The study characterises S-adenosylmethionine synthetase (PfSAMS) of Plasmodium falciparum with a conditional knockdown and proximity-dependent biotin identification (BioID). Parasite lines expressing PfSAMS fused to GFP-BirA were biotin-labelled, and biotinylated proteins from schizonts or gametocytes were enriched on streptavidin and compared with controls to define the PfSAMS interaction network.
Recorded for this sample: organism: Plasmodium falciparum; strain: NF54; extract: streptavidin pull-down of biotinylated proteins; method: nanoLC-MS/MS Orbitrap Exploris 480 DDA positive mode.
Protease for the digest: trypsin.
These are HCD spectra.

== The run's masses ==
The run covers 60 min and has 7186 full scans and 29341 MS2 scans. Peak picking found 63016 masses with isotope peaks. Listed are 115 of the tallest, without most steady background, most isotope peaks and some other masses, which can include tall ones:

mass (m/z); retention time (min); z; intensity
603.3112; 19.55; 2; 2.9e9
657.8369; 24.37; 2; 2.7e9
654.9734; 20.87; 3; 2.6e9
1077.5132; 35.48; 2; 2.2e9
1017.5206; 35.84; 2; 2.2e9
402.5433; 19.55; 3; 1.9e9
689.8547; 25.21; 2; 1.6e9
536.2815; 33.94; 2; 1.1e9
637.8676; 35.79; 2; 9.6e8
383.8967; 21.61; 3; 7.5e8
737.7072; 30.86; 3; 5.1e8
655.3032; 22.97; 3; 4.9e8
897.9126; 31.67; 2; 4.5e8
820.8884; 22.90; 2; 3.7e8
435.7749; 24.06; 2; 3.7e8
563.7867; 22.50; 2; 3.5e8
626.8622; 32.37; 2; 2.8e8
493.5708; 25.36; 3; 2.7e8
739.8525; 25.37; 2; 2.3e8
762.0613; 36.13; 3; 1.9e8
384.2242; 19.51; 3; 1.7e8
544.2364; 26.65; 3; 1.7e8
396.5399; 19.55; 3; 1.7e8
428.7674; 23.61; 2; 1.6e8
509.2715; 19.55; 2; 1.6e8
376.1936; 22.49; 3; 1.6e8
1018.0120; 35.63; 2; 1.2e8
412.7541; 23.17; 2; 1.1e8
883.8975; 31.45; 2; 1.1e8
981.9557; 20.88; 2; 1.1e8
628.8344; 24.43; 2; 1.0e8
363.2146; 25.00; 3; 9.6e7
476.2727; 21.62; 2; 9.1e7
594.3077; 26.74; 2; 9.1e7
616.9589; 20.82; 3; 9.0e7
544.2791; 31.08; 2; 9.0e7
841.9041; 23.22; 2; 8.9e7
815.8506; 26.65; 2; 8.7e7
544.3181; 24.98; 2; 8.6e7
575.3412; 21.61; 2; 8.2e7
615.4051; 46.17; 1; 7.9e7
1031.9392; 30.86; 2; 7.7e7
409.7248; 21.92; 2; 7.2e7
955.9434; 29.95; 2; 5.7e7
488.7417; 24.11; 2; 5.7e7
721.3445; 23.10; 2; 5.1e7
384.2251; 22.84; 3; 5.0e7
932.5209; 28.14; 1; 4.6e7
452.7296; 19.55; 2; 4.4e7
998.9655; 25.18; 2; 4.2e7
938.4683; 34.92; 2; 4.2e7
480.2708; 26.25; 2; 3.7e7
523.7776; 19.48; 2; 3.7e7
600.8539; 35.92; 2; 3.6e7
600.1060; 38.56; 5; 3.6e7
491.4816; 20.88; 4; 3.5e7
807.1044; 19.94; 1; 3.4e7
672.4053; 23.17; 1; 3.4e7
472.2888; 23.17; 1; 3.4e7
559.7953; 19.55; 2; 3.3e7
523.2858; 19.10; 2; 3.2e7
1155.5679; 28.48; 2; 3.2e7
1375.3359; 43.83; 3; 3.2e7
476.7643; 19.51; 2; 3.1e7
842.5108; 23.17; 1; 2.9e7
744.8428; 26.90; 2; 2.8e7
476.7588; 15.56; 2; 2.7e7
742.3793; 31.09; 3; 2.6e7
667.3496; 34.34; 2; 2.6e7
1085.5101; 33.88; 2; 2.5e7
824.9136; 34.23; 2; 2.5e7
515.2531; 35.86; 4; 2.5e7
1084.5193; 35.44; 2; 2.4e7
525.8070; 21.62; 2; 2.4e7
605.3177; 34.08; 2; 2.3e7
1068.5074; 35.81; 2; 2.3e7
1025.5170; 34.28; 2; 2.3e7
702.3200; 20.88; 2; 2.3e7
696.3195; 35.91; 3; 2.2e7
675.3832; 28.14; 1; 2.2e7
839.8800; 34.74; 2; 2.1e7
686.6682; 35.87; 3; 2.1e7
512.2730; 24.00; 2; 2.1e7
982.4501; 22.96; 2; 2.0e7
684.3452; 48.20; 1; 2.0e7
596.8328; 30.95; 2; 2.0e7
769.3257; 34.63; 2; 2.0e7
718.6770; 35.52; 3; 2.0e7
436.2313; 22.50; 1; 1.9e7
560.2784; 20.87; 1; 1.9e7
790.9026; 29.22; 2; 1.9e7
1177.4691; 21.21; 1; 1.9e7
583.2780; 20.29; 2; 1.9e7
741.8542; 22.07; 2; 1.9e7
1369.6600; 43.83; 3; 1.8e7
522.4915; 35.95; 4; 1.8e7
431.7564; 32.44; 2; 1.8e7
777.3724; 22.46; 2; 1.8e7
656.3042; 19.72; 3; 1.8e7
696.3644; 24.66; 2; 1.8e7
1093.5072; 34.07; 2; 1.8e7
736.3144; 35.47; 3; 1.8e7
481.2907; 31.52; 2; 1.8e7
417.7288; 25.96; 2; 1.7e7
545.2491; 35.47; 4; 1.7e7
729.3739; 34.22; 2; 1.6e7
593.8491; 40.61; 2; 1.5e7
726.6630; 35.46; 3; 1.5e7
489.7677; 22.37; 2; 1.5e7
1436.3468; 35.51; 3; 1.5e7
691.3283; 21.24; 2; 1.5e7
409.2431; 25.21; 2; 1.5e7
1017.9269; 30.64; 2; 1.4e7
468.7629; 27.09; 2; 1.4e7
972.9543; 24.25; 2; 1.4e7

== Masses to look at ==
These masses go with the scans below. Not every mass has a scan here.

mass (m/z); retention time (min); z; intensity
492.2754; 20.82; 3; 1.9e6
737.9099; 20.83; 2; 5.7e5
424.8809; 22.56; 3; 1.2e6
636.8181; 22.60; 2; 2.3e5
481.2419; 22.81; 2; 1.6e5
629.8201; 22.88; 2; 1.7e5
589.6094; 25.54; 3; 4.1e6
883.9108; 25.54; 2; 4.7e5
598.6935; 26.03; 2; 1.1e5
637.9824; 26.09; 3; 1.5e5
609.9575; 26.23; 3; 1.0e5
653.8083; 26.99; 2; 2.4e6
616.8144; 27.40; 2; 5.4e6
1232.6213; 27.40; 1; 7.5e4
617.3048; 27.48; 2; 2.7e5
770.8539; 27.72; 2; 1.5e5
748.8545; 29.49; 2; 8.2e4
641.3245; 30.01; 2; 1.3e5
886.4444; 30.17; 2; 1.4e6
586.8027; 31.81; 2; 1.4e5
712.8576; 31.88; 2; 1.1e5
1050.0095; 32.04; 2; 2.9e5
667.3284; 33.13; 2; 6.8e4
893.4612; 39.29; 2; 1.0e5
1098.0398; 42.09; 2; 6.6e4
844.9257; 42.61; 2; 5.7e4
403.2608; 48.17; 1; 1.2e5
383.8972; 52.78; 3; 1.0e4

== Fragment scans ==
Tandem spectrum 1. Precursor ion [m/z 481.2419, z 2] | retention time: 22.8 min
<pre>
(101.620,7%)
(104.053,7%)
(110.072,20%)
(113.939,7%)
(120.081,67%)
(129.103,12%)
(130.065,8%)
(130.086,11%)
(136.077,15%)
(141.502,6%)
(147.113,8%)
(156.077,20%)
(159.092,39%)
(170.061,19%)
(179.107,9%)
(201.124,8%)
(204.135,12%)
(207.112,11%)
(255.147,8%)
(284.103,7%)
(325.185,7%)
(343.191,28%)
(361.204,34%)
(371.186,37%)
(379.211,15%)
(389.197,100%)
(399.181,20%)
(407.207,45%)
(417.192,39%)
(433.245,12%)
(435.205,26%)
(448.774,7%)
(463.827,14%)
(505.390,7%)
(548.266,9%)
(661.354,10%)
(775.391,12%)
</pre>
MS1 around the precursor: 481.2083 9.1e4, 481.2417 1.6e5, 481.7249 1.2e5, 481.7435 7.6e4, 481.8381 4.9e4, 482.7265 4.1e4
Annotated peaks: 147.11 [y1]; 204.14 [y2]; 433.25 [y5]; 548.27 [y6]; 661.35 [y7]; 775.39 [y8]; 129.10 [y1-H2O]; 130.09 [y1-NH3]; 284.10 [b2-NH3]; 159.09 [imm W]
Ranking: {"WNLDSAAGK": 0.99}

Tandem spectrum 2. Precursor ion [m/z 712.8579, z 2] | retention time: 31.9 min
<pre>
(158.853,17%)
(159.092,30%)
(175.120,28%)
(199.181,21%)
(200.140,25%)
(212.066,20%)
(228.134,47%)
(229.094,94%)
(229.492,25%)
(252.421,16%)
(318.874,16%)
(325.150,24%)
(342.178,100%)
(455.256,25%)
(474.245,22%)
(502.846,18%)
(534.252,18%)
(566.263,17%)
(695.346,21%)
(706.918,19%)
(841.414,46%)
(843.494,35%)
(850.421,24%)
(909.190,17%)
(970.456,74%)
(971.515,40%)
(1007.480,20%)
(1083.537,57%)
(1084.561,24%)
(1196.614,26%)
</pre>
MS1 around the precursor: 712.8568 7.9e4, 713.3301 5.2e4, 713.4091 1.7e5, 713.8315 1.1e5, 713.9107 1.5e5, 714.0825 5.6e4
Annotated peaks: 175.12 [y1]; 841.41 [y7]; 970.46 [y8]; 1083.54 [y9]; 1196.61 [y10]; 229.09 [b2]; 342.18 [b3]; 455.26 [b4]; 212.07 [b2-NH3]; 325.15 [b3-NH3]; 200.14 [internal NL-CO]; 228.13 [internal NL]
Ranking: {"NNLIEYISSTDR": 0.90}

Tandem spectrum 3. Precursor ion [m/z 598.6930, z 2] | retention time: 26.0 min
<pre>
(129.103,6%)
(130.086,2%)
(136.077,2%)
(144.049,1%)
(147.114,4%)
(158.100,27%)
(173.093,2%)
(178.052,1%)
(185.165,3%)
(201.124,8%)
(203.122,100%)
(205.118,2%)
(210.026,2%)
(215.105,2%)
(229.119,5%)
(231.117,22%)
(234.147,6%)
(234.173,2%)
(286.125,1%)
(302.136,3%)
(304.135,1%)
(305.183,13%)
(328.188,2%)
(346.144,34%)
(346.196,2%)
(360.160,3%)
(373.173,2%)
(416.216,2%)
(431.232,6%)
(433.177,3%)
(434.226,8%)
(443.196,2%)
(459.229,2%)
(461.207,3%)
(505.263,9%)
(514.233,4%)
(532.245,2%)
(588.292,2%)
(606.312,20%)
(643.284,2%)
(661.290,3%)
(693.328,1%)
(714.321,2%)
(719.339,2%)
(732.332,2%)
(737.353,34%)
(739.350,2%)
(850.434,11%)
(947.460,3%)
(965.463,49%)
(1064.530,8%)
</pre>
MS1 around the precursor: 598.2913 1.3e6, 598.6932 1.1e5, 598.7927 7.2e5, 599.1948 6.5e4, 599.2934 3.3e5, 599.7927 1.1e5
Annotated peaks: none
Ranking: none found
Several fragments fit a peptide of similar m/z: MVDIMTAEASK, charge 2, m/z 598.29; its peaks: 147.11 [y1]; 231.12 [b2]; 234.15 [y2]; 305.18 [y3]; 346.14 [b3]; 434.23 [y4]; 459.23 [b4]; 505.26 [y5]; 606.31 [y6]; 737.35 [y7]; 850.43 [y8]; 965.46 [y9]; 1064.53 [y10]

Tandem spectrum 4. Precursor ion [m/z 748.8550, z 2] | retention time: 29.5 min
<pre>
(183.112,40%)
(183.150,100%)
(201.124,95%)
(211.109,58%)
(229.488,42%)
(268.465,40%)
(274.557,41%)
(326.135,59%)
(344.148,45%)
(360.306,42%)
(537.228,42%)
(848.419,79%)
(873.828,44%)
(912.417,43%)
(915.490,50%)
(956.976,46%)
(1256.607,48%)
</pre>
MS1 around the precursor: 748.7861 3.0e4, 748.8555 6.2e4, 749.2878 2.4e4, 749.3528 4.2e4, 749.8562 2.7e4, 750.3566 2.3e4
Annotated peaks: 537.23 [y4]; 912.42 [y7]; 344.15 [b3]; 848.42 [y7-CH4SO]; 211.11 [b2-H2O]; 326.14 [b3-H2O]; 201.12 [a2]
Ranking: {"EVDIQFIDM[Oxidation]NEK": 0.90}

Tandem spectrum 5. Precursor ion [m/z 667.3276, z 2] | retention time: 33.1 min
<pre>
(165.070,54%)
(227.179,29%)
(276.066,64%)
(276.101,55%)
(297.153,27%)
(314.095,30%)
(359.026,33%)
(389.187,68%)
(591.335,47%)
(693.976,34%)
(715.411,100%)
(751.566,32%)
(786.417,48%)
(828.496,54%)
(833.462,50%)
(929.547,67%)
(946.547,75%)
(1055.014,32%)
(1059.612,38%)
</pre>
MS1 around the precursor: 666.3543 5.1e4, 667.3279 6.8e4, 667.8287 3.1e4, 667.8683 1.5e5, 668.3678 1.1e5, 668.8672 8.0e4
Annotated peaks: 715.41 [y7]; 828.50 [y8]; 929.55 [y9]; 276.07 [b2]
Ranking: {"DC[Carbamidomethyl]ETLGEILAGR": 0.90}
Probably co-isolated: M[Oxidation]QLLEIITTEK, charge 2, m/z 667.87; its peaks: 276.10 [b2]; 389.19 [b3]; 591.34 [y5]; 833.46 [y7]; 946.55 [y8]

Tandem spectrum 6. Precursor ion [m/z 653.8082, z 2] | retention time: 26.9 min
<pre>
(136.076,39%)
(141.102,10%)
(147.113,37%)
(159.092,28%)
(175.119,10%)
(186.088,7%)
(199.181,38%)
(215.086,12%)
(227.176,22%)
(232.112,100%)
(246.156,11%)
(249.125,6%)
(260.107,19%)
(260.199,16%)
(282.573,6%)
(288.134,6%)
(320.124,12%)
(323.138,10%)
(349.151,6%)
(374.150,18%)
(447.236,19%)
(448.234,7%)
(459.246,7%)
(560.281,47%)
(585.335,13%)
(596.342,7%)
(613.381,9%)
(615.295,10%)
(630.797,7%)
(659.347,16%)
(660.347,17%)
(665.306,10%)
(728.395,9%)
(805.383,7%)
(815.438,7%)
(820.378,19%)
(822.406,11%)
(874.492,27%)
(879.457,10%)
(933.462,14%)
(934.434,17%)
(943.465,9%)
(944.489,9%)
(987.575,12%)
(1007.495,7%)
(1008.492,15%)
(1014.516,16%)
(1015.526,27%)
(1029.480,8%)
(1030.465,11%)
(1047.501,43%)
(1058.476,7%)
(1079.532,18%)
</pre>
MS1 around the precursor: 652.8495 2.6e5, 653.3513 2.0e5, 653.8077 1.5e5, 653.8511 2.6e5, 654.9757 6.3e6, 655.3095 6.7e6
Annotated peaks: 147.11 [y1]; 447.24 [y3]; 660.35 [y5]; 820.38 [y6]; 933.46 [y7]; 1047.50 [y8]; 260.11 [b2]; 374.15 [b3]; 232.11 [a2]; 159.09 [imm W]
Ranking: {"C[Carbamidomethyl]VNLC[Carbamidomethyl]NVNWK": 0.99}

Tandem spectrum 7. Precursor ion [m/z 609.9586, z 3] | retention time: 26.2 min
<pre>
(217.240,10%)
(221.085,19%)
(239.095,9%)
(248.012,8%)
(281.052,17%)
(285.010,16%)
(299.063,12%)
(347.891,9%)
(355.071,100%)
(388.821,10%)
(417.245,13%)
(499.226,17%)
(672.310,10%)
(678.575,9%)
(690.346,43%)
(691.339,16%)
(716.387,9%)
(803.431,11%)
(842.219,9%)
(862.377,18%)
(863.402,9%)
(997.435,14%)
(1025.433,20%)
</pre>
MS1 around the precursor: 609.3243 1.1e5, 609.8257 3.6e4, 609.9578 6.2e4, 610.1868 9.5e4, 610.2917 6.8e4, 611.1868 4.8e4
Annotated peaks: 417.25 [y3]; 690.35 [y6]; 803.43 [y7]; 862.38 [b8]; 1025.43 [b9]; 672.31 [b6-H2O]
Ranking: {"VFDRDGDGYISADELR": 0.90}

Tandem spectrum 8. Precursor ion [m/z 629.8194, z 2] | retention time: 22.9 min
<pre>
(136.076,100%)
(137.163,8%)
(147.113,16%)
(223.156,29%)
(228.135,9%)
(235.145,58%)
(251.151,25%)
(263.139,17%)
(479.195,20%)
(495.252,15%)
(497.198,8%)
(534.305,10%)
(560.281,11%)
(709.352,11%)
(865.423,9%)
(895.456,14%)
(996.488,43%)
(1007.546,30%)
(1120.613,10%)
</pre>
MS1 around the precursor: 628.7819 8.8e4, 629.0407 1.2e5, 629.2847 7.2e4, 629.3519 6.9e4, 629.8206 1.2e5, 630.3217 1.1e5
Annotated peaks: 147.11 [y1]; 495.25 [y4]; 709.35 [y6]; 895.46 [y8]; 996.49 [y9]; 263.14 [b2]; 235.15 [a2]; 136.08 [imm Y]
Ranking: {"YVTSVDVNYAK": 0.99}

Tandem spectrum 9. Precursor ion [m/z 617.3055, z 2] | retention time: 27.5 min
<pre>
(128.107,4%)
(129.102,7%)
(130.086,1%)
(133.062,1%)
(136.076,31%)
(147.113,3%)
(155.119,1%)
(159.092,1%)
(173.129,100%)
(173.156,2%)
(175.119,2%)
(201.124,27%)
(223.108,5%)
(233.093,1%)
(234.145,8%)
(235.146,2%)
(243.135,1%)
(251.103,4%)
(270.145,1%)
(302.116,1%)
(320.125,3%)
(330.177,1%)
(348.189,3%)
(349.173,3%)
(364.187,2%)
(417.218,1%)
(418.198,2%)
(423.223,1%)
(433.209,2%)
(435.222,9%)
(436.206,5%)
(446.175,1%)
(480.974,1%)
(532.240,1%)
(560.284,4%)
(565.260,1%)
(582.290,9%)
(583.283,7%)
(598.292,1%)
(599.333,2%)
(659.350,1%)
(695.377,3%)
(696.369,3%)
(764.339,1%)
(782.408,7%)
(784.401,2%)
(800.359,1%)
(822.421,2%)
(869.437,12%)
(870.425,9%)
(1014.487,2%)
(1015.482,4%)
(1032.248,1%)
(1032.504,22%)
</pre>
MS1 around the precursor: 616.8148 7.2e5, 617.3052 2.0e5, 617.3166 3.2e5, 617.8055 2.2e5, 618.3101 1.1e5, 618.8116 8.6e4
Annotated peaks: 147.11 [y1]; 234.15 [y2]; 348.19 [y3]; 435.22 [y4]; 582.29 [y5]; 695.38 [y6]; 782.41 [y7]; 869.44 [y8]; 1032.50 [y9]; 201.12 [b2]; 364.19 [b3]; 129.10 [y1-H2O]; 130.09 [y1-NH3]; 330.18 [y3-H2O]; 418.20 [y4-NH3]; 565.26 [y5-NH3]; 1014.49 [y9-H2O]; 1015.48 [y9-NH3]; 433.21 [b4-H2O]; 173.13 [a2]; 223.11 [internal YS-CO]; 233.09 [internal YS-H2O]; 251.10 [internal YS]; 136.08 [imm Y]
Ranking: {"TVYSSIFSNSK as its M+1 isotope": 0.90}

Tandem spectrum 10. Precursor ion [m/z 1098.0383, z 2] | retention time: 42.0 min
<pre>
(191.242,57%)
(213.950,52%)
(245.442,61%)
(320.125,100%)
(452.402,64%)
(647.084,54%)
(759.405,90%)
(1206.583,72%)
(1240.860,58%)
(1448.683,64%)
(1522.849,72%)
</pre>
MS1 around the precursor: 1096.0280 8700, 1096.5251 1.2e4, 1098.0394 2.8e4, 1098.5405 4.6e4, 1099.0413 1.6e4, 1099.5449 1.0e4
Annotated peaks: 759.41 [y7]; 1206.58 [y11]; 1448.68 [y13]; 320.13 [b3]
Ranking: {"DGFISLNELNDAFAQNLDAK": 0.60}

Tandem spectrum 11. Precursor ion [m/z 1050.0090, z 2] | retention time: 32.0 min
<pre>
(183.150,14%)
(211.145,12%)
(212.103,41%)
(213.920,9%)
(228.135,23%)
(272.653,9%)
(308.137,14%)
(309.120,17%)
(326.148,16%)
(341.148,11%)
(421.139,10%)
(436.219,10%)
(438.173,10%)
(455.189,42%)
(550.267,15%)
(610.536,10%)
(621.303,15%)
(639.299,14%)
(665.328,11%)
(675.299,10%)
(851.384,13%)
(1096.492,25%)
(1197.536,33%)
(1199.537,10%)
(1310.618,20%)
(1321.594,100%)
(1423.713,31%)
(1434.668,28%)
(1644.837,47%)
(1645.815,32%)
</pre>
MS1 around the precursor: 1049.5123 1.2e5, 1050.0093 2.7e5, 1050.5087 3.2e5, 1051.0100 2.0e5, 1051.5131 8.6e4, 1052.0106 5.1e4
Annotated peaks: 639.30 [y5]; 1321.59 [y11]; 1434.67 [y12]; 1644.84 [y14]; 212.10 [b2]; 326.15 [b3]; 455.19 [b4]; 665.33 [b6]; 308.14 [b3-H2O]; 309.12 [b3-NH3]; 183.15 [internal PI-CO]; 211.15 [internal PI]; 341.15 [internal PNE]
Ranking: {"NPNEPILPNDQLDEFTDK": 0.90}

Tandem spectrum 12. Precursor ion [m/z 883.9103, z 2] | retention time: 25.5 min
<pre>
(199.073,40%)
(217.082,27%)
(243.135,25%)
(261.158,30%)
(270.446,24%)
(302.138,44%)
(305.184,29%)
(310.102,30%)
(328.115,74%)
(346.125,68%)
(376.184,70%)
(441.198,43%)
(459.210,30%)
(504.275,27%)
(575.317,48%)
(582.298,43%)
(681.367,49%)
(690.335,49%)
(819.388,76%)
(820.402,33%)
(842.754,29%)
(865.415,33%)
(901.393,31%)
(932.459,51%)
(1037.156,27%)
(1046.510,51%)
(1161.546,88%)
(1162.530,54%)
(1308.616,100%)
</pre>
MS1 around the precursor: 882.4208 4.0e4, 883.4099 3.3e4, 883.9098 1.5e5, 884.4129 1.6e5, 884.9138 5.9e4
Annotated peaks: 261.16 [y2]; 376.18 [y3]; 504.28 [y4]; 575.32 [y5]; 690.34 [y6]; 819.39 [y7]; 932.46 [y8]; 1046.51 [y9]; 1161.55 [y10]; 1308.62 [y11]; 217.08 [b2]; 346.13 [b3]; 459.21 [b4]; 199.07 [b2-H2O]; 328.12 [b3-H2O]; 441.20 [b4-H2O]; 243.14 [internal EL]
Ranking: {"ESELFDNIEDAKDNK": 0.99}

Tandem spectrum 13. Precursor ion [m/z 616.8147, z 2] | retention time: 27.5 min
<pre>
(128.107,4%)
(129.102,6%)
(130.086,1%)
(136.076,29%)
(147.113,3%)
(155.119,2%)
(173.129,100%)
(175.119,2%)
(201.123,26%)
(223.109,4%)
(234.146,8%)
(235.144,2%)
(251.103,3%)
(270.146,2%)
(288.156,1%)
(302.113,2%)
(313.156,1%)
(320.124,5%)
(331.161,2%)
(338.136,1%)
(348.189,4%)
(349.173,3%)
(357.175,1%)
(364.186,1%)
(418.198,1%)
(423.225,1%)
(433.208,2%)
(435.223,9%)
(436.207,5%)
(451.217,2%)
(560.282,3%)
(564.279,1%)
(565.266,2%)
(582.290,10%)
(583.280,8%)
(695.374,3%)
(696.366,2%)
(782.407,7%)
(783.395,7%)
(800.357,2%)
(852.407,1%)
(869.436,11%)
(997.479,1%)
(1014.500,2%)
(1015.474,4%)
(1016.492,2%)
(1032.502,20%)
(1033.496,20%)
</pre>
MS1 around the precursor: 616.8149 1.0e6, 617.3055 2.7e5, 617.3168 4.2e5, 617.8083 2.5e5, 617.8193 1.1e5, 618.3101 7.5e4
Annotated peaks: 147.11 [y1]; 234.15 [y2]; 348.19 [y3]; 435.22 [y4]; 582.29 [y5]; 695.37 [y6]; 782.41 [y7]; 869.44 [y8]; 1032.50 [y9]; 201.12 [b2]; 364.19 [b3]; 451.22 [b4]; 129.10 [y1-H2O]; 130.09 [y1-NH3]; 331.16 [y3-NH3]; 418.20 [y4-NH3]; 564.28 [y5-H2O]; 565.27 [y5-NH3]; 852.41 [y8-NH3]; 1014.50 [y9-H2O]; 1015.47 [y9-NH3]; 433.21 [b4-H2O]; 173.13 [a2]; 423.23 [a4]; 223.11 [internal YS-CO]; 251.10 [internal YS]; 270.15 [internal SSI-H2O]; 288.16 [internal SSI]; 320.12 [internal YSS-H2O]; 338.14 [internal YSS]; 136.08 [imm Y]; 1033.50 [y9 isotope]
Ranking: {"TVYSSIFSNSK": 0.99}

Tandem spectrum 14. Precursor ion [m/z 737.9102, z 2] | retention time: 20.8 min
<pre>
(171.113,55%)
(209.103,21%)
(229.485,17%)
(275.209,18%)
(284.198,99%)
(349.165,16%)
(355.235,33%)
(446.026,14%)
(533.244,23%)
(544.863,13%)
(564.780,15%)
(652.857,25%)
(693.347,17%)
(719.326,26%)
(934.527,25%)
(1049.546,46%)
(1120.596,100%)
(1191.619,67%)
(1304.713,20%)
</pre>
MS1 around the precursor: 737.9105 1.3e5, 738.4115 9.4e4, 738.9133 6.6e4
Annotated peaks: 275.21 [y2]; 934.53 [y8]; 1049.55 [y9]; 1120.60 [y10]; 1191.62 [y11]; 1304.71 [y12]; 652.86 [y12 2+]; 171.11 [b2]; 284.20 [b3]; 355.24 [b4]
Ranking: {"GILAADESTQTIKK": 0.90}

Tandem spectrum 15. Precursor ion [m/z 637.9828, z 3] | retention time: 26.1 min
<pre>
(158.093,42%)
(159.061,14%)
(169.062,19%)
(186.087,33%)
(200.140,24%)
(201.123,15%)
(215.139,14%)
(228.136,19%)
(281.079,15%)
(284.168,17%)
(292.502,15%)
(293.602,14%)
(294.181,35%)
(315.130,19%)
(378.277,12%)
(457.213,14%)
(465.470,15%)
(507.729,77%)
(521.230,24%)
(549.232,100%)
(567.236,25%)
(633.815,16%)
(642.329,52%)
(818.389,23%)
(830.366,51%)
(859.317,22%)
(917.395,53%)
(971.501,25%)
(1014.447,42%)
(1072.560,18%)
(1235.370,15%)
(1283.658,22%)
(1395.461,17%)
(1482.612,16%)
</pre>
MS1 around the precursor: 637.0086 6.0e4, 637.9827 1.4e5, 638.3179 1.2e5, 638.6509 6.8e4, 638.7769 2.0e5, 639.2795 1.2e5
Annotated peaks: 284.17 [y2]; 642.33 [y5]; 971.50 [y8]; 1072.56 [y9]; 1283.66 [y11]; 186.09 [b2]; 315.13 [b3]; 633.82 [y11-NH3 2+]; 169.06 [b2-NH3]; 158.09 [a2]
Ranking: {"NAENISPNTTDLIMNHK": 0.90}

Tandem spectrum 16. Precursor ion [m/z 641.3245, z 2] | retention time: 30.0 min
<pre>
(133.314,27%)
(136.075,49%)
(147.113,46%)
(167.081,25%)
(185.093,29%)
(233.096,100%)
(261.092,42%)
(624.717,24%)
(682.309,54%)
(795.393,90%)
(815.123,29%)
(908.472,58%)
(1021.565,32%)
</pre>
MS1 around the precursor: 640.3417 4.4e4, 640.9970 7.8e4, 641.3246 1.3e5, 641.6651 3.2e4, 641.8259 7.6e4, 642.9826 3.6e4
Annotated peaks: 147.11 [y1]; 682.31 [y5]; 795.39 [y6]; 908.47 [y7]; 1021.57 [y8]; 261.09 [b2]; 233.10 [a2]; 136.08 [imm Y]
Ranking: {"EMLILYNEEK": 0.99}

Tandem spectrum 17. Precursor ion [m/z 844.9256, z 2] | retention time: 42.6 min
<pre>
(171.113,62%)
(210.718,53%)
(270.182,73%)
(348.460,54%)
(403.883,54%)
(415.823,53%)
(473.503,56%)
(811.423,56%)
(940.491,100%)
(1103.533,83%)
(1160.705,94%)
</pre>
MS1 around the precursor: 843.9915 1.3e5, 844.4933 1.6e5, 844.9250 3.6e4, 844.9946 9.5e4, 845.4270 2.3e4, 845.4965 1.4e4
Annotated peaks: 940.49 [y8]; 1103.53 [y9]; 171.11 [b2]; 270.18 [b3]
Ranking: {"LGVANMYFGFLEEAK": 0.90}

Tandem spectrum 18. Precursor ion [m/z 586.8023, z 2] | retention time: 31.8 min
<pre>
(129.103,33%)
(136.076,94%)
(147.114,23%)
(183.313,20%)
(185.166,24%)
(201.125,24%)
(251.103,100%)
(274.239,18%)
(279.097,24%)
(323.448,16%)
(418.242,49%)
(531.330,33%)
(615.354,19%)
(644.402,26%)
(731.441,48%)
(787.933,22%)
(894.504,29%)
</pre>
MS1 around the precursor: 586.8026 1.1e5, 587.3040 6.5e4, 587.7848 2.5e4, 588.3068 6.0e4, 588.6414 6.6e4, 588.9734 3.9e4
Annotated peaks: 418.24 [y4]; 531.33 [y5]; 644.40 [y6]; 731.44 [y7]; 894.50 [y8]; 279.10 [b2]; 251.10 [a2]; 201.13 [internal SI]; 136.08 [imm Y]
Ranking: {"DYYSILGVSR": 0.99}

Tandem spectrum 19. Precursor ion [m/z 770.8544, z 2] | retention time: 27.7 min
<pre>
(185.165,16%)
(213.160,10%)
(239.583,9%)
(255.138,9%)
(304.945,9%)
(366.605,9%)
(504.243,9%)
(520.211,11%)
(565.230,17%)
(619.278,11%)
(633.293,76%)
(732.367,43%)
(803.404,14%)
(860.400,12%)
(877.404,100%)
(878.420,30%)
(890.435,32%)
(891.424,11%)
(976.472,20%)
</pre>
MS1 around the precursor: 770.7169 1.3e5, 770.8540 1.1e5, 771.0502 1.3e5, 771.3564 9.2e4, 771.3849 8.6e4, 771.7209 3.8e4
Annotated peaks: 504.24 [y4]; 633.29 [y5]; 877.40 [y7]; 976.47 [y8]; 565.23 [b5]
Ranking: {"STDNFVPFEENNK": 0.90}

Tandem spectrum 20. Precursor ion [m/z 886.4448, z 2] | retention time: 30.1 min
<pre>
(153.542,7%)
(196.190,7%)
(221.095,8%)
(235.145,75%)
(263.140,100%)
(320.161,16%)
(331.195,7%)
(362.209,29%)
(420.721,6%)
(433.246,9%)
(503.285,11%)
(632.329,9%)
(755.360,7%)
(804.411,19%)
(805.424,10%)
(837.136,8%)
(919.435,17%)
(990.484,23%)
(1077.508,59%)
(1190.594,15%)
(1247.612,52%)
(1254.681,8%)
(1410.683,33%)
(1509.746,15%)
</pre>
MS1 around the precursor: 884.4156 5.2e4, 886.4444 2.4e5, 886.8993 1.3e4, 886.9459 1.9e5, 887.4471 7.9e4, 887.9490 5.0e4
Annotated peaks: 503.29 [y4]; 632.33 [y5]; 804.41 [y7]; 919.44 [y8]; 990.48 [y9]; 1077.51 [y10]; 1190.59 [y11]; 1247.61 [y12]; 1410.68 [y13]; 1509.75 [y14]; 263.14 [b2]; 362.21 [b3]; 235.15 [a2]; 221.10 [internal YG]; 320.16 [internal VYG]; 433.25 [internal VYGL]
Ranking: {"YVVYGLSADTAEDQLK": 0.99}

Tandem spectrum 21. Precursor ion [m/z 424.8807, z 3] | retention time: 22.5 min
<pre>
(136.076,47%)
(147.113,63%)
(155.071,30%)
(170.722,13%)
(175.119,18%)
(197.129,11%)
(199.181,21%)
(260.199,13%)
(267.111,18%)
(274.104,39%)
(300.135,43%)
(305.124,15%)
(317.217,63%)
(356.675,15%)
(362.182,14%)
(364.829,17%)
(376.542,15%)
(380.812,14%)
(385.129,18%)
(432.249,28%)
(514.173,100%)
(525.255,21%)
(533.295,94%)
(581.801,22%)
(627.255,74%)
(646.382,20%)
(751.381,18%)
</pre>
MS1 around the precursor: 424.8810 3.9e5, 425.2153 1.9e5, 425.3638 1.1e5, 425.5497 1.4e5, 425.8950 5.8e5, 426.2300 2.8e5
Annotated peaks: 147.11 [y1]; 260.20 [y2]; 317.22 [y3]; 432.25 [y4]; 533.30 [y5]; 646.38 [y6]; 385.13 [b3]; 514.17 [b4]; 627.26 [b5]; 305.12 [b5-H2O 2+]; 267.11 [internal HE]; 274.10 [internal TDG]
Ranking: {"SC[Carbamidomethyl]HELITDGLK": 0.99}

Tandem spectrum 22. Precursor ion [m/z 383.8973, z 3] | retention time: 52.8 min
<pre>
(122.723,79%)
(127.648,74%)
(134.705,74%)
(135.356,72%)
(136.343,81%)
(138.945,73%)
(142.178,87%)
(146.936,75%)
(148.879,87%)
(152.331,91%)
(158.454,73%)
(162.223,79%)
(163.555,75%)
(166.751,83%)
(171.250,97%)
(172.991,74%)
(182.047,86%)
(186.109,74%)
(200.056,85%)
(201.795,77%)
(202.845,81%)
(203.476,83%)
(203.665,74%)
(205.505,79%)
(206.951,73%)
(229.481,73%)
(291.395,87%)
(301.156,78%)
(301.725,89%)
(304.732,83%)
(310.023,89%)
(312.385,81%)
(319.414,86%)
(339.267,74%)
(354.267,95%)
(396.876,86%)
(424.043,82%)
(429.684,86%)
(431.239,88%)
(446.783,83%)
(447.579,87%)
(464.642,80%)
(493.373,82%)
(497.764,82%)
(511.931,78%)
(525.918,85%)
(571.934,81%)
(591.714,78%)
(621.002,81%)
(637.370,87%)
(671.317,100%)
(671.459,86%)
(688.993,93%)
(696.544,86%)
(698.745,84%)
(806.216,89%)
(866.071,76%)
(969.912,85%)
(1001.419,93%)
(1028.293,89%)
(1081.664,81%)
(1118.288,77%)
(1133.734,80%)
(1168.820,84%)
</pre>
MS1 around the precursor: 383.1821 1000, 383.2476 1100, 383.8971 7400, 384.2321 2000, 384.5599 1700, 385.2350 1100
Annotated peaks: none
Ranking: no reliable match

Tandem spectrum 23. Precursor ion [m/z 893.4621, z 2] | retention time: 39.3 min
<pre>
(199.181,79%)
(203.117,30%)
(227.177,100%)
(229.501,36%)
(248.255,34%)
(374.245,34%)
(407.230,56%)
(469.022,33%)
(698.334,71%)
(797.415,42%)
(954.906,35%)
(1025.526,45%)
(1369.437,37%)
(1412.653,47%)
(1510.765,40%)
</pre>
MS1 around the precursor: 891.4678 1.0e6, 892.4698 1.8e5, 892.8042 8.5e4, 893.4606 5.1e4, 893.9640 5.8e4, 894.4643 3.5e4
Annotated peaks: 698.33 [y6]; 797.42 [y7]; 1412.65 [y12]; 227.18 [b2]; 374.25 [b3]; 1510.77 [b13]; 199.18 [a2]
Ranking: {"LLFMEQNLVSSTFEK": 0.90}

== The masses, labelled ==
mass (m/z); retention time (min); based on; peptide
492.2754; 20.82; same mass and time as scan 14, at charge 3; GILAADESTQTIKK
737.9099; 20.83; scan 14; GILAADESTQTIKK
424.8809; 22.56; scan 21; SC[Carbamidomethyl]HELITDGLK
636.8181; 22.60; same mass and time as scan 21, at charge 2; SC[Carbamidomethyl]HELITDGLK
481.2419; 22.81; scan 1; WNLDSAAGK
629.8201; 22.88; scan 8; YVTSVDVNYAK
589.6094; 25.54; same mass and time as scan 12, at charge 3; ESELFDNIEDAKDNK
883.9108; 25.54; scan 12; ESELFDNIEDAKDNK
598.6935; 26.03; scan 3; unlabelled
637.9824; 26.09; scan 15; NAENISPNTTDLIMNHK
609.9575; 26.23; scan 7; VFDRDGDGYISADELR
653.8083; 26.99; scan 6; C[Carbamidomethyl]VNLC[Carbamidomethyl]NVNWK
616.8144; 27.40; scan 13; TVYSSIFSNSK
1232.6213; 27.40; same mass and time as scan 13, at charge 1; TVYSSIFSNSK
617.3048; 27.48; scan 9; TVYSSIFSNSK as its M+1 isotope
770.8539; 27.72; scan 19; STDNFVPFEENNK
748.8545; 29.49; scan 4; EVDIQFIDM[Oxidation]NEK
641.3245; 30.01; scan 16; EMLILYNEEK
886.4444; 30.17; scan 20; YVVYGLSADTAEDQLK
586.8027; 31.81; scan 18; DYYSILGVSR
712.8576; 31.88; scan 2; NNLIEYISSTDR
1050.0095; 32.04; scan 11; NPNEPILPNDQLDEFTDK
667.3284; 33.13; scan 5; DC[Carbamidomethyl]ETLGEILAGR
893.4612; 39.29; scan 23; LLFMEQNLVSSTFEK
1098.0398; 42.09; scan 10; DGFISLNELNDAFAQNLDAK (uncertain)
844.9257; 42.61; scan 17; LGVANMYFGFLEEAK
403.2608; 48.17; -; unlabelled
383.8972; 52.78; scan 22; unlabelled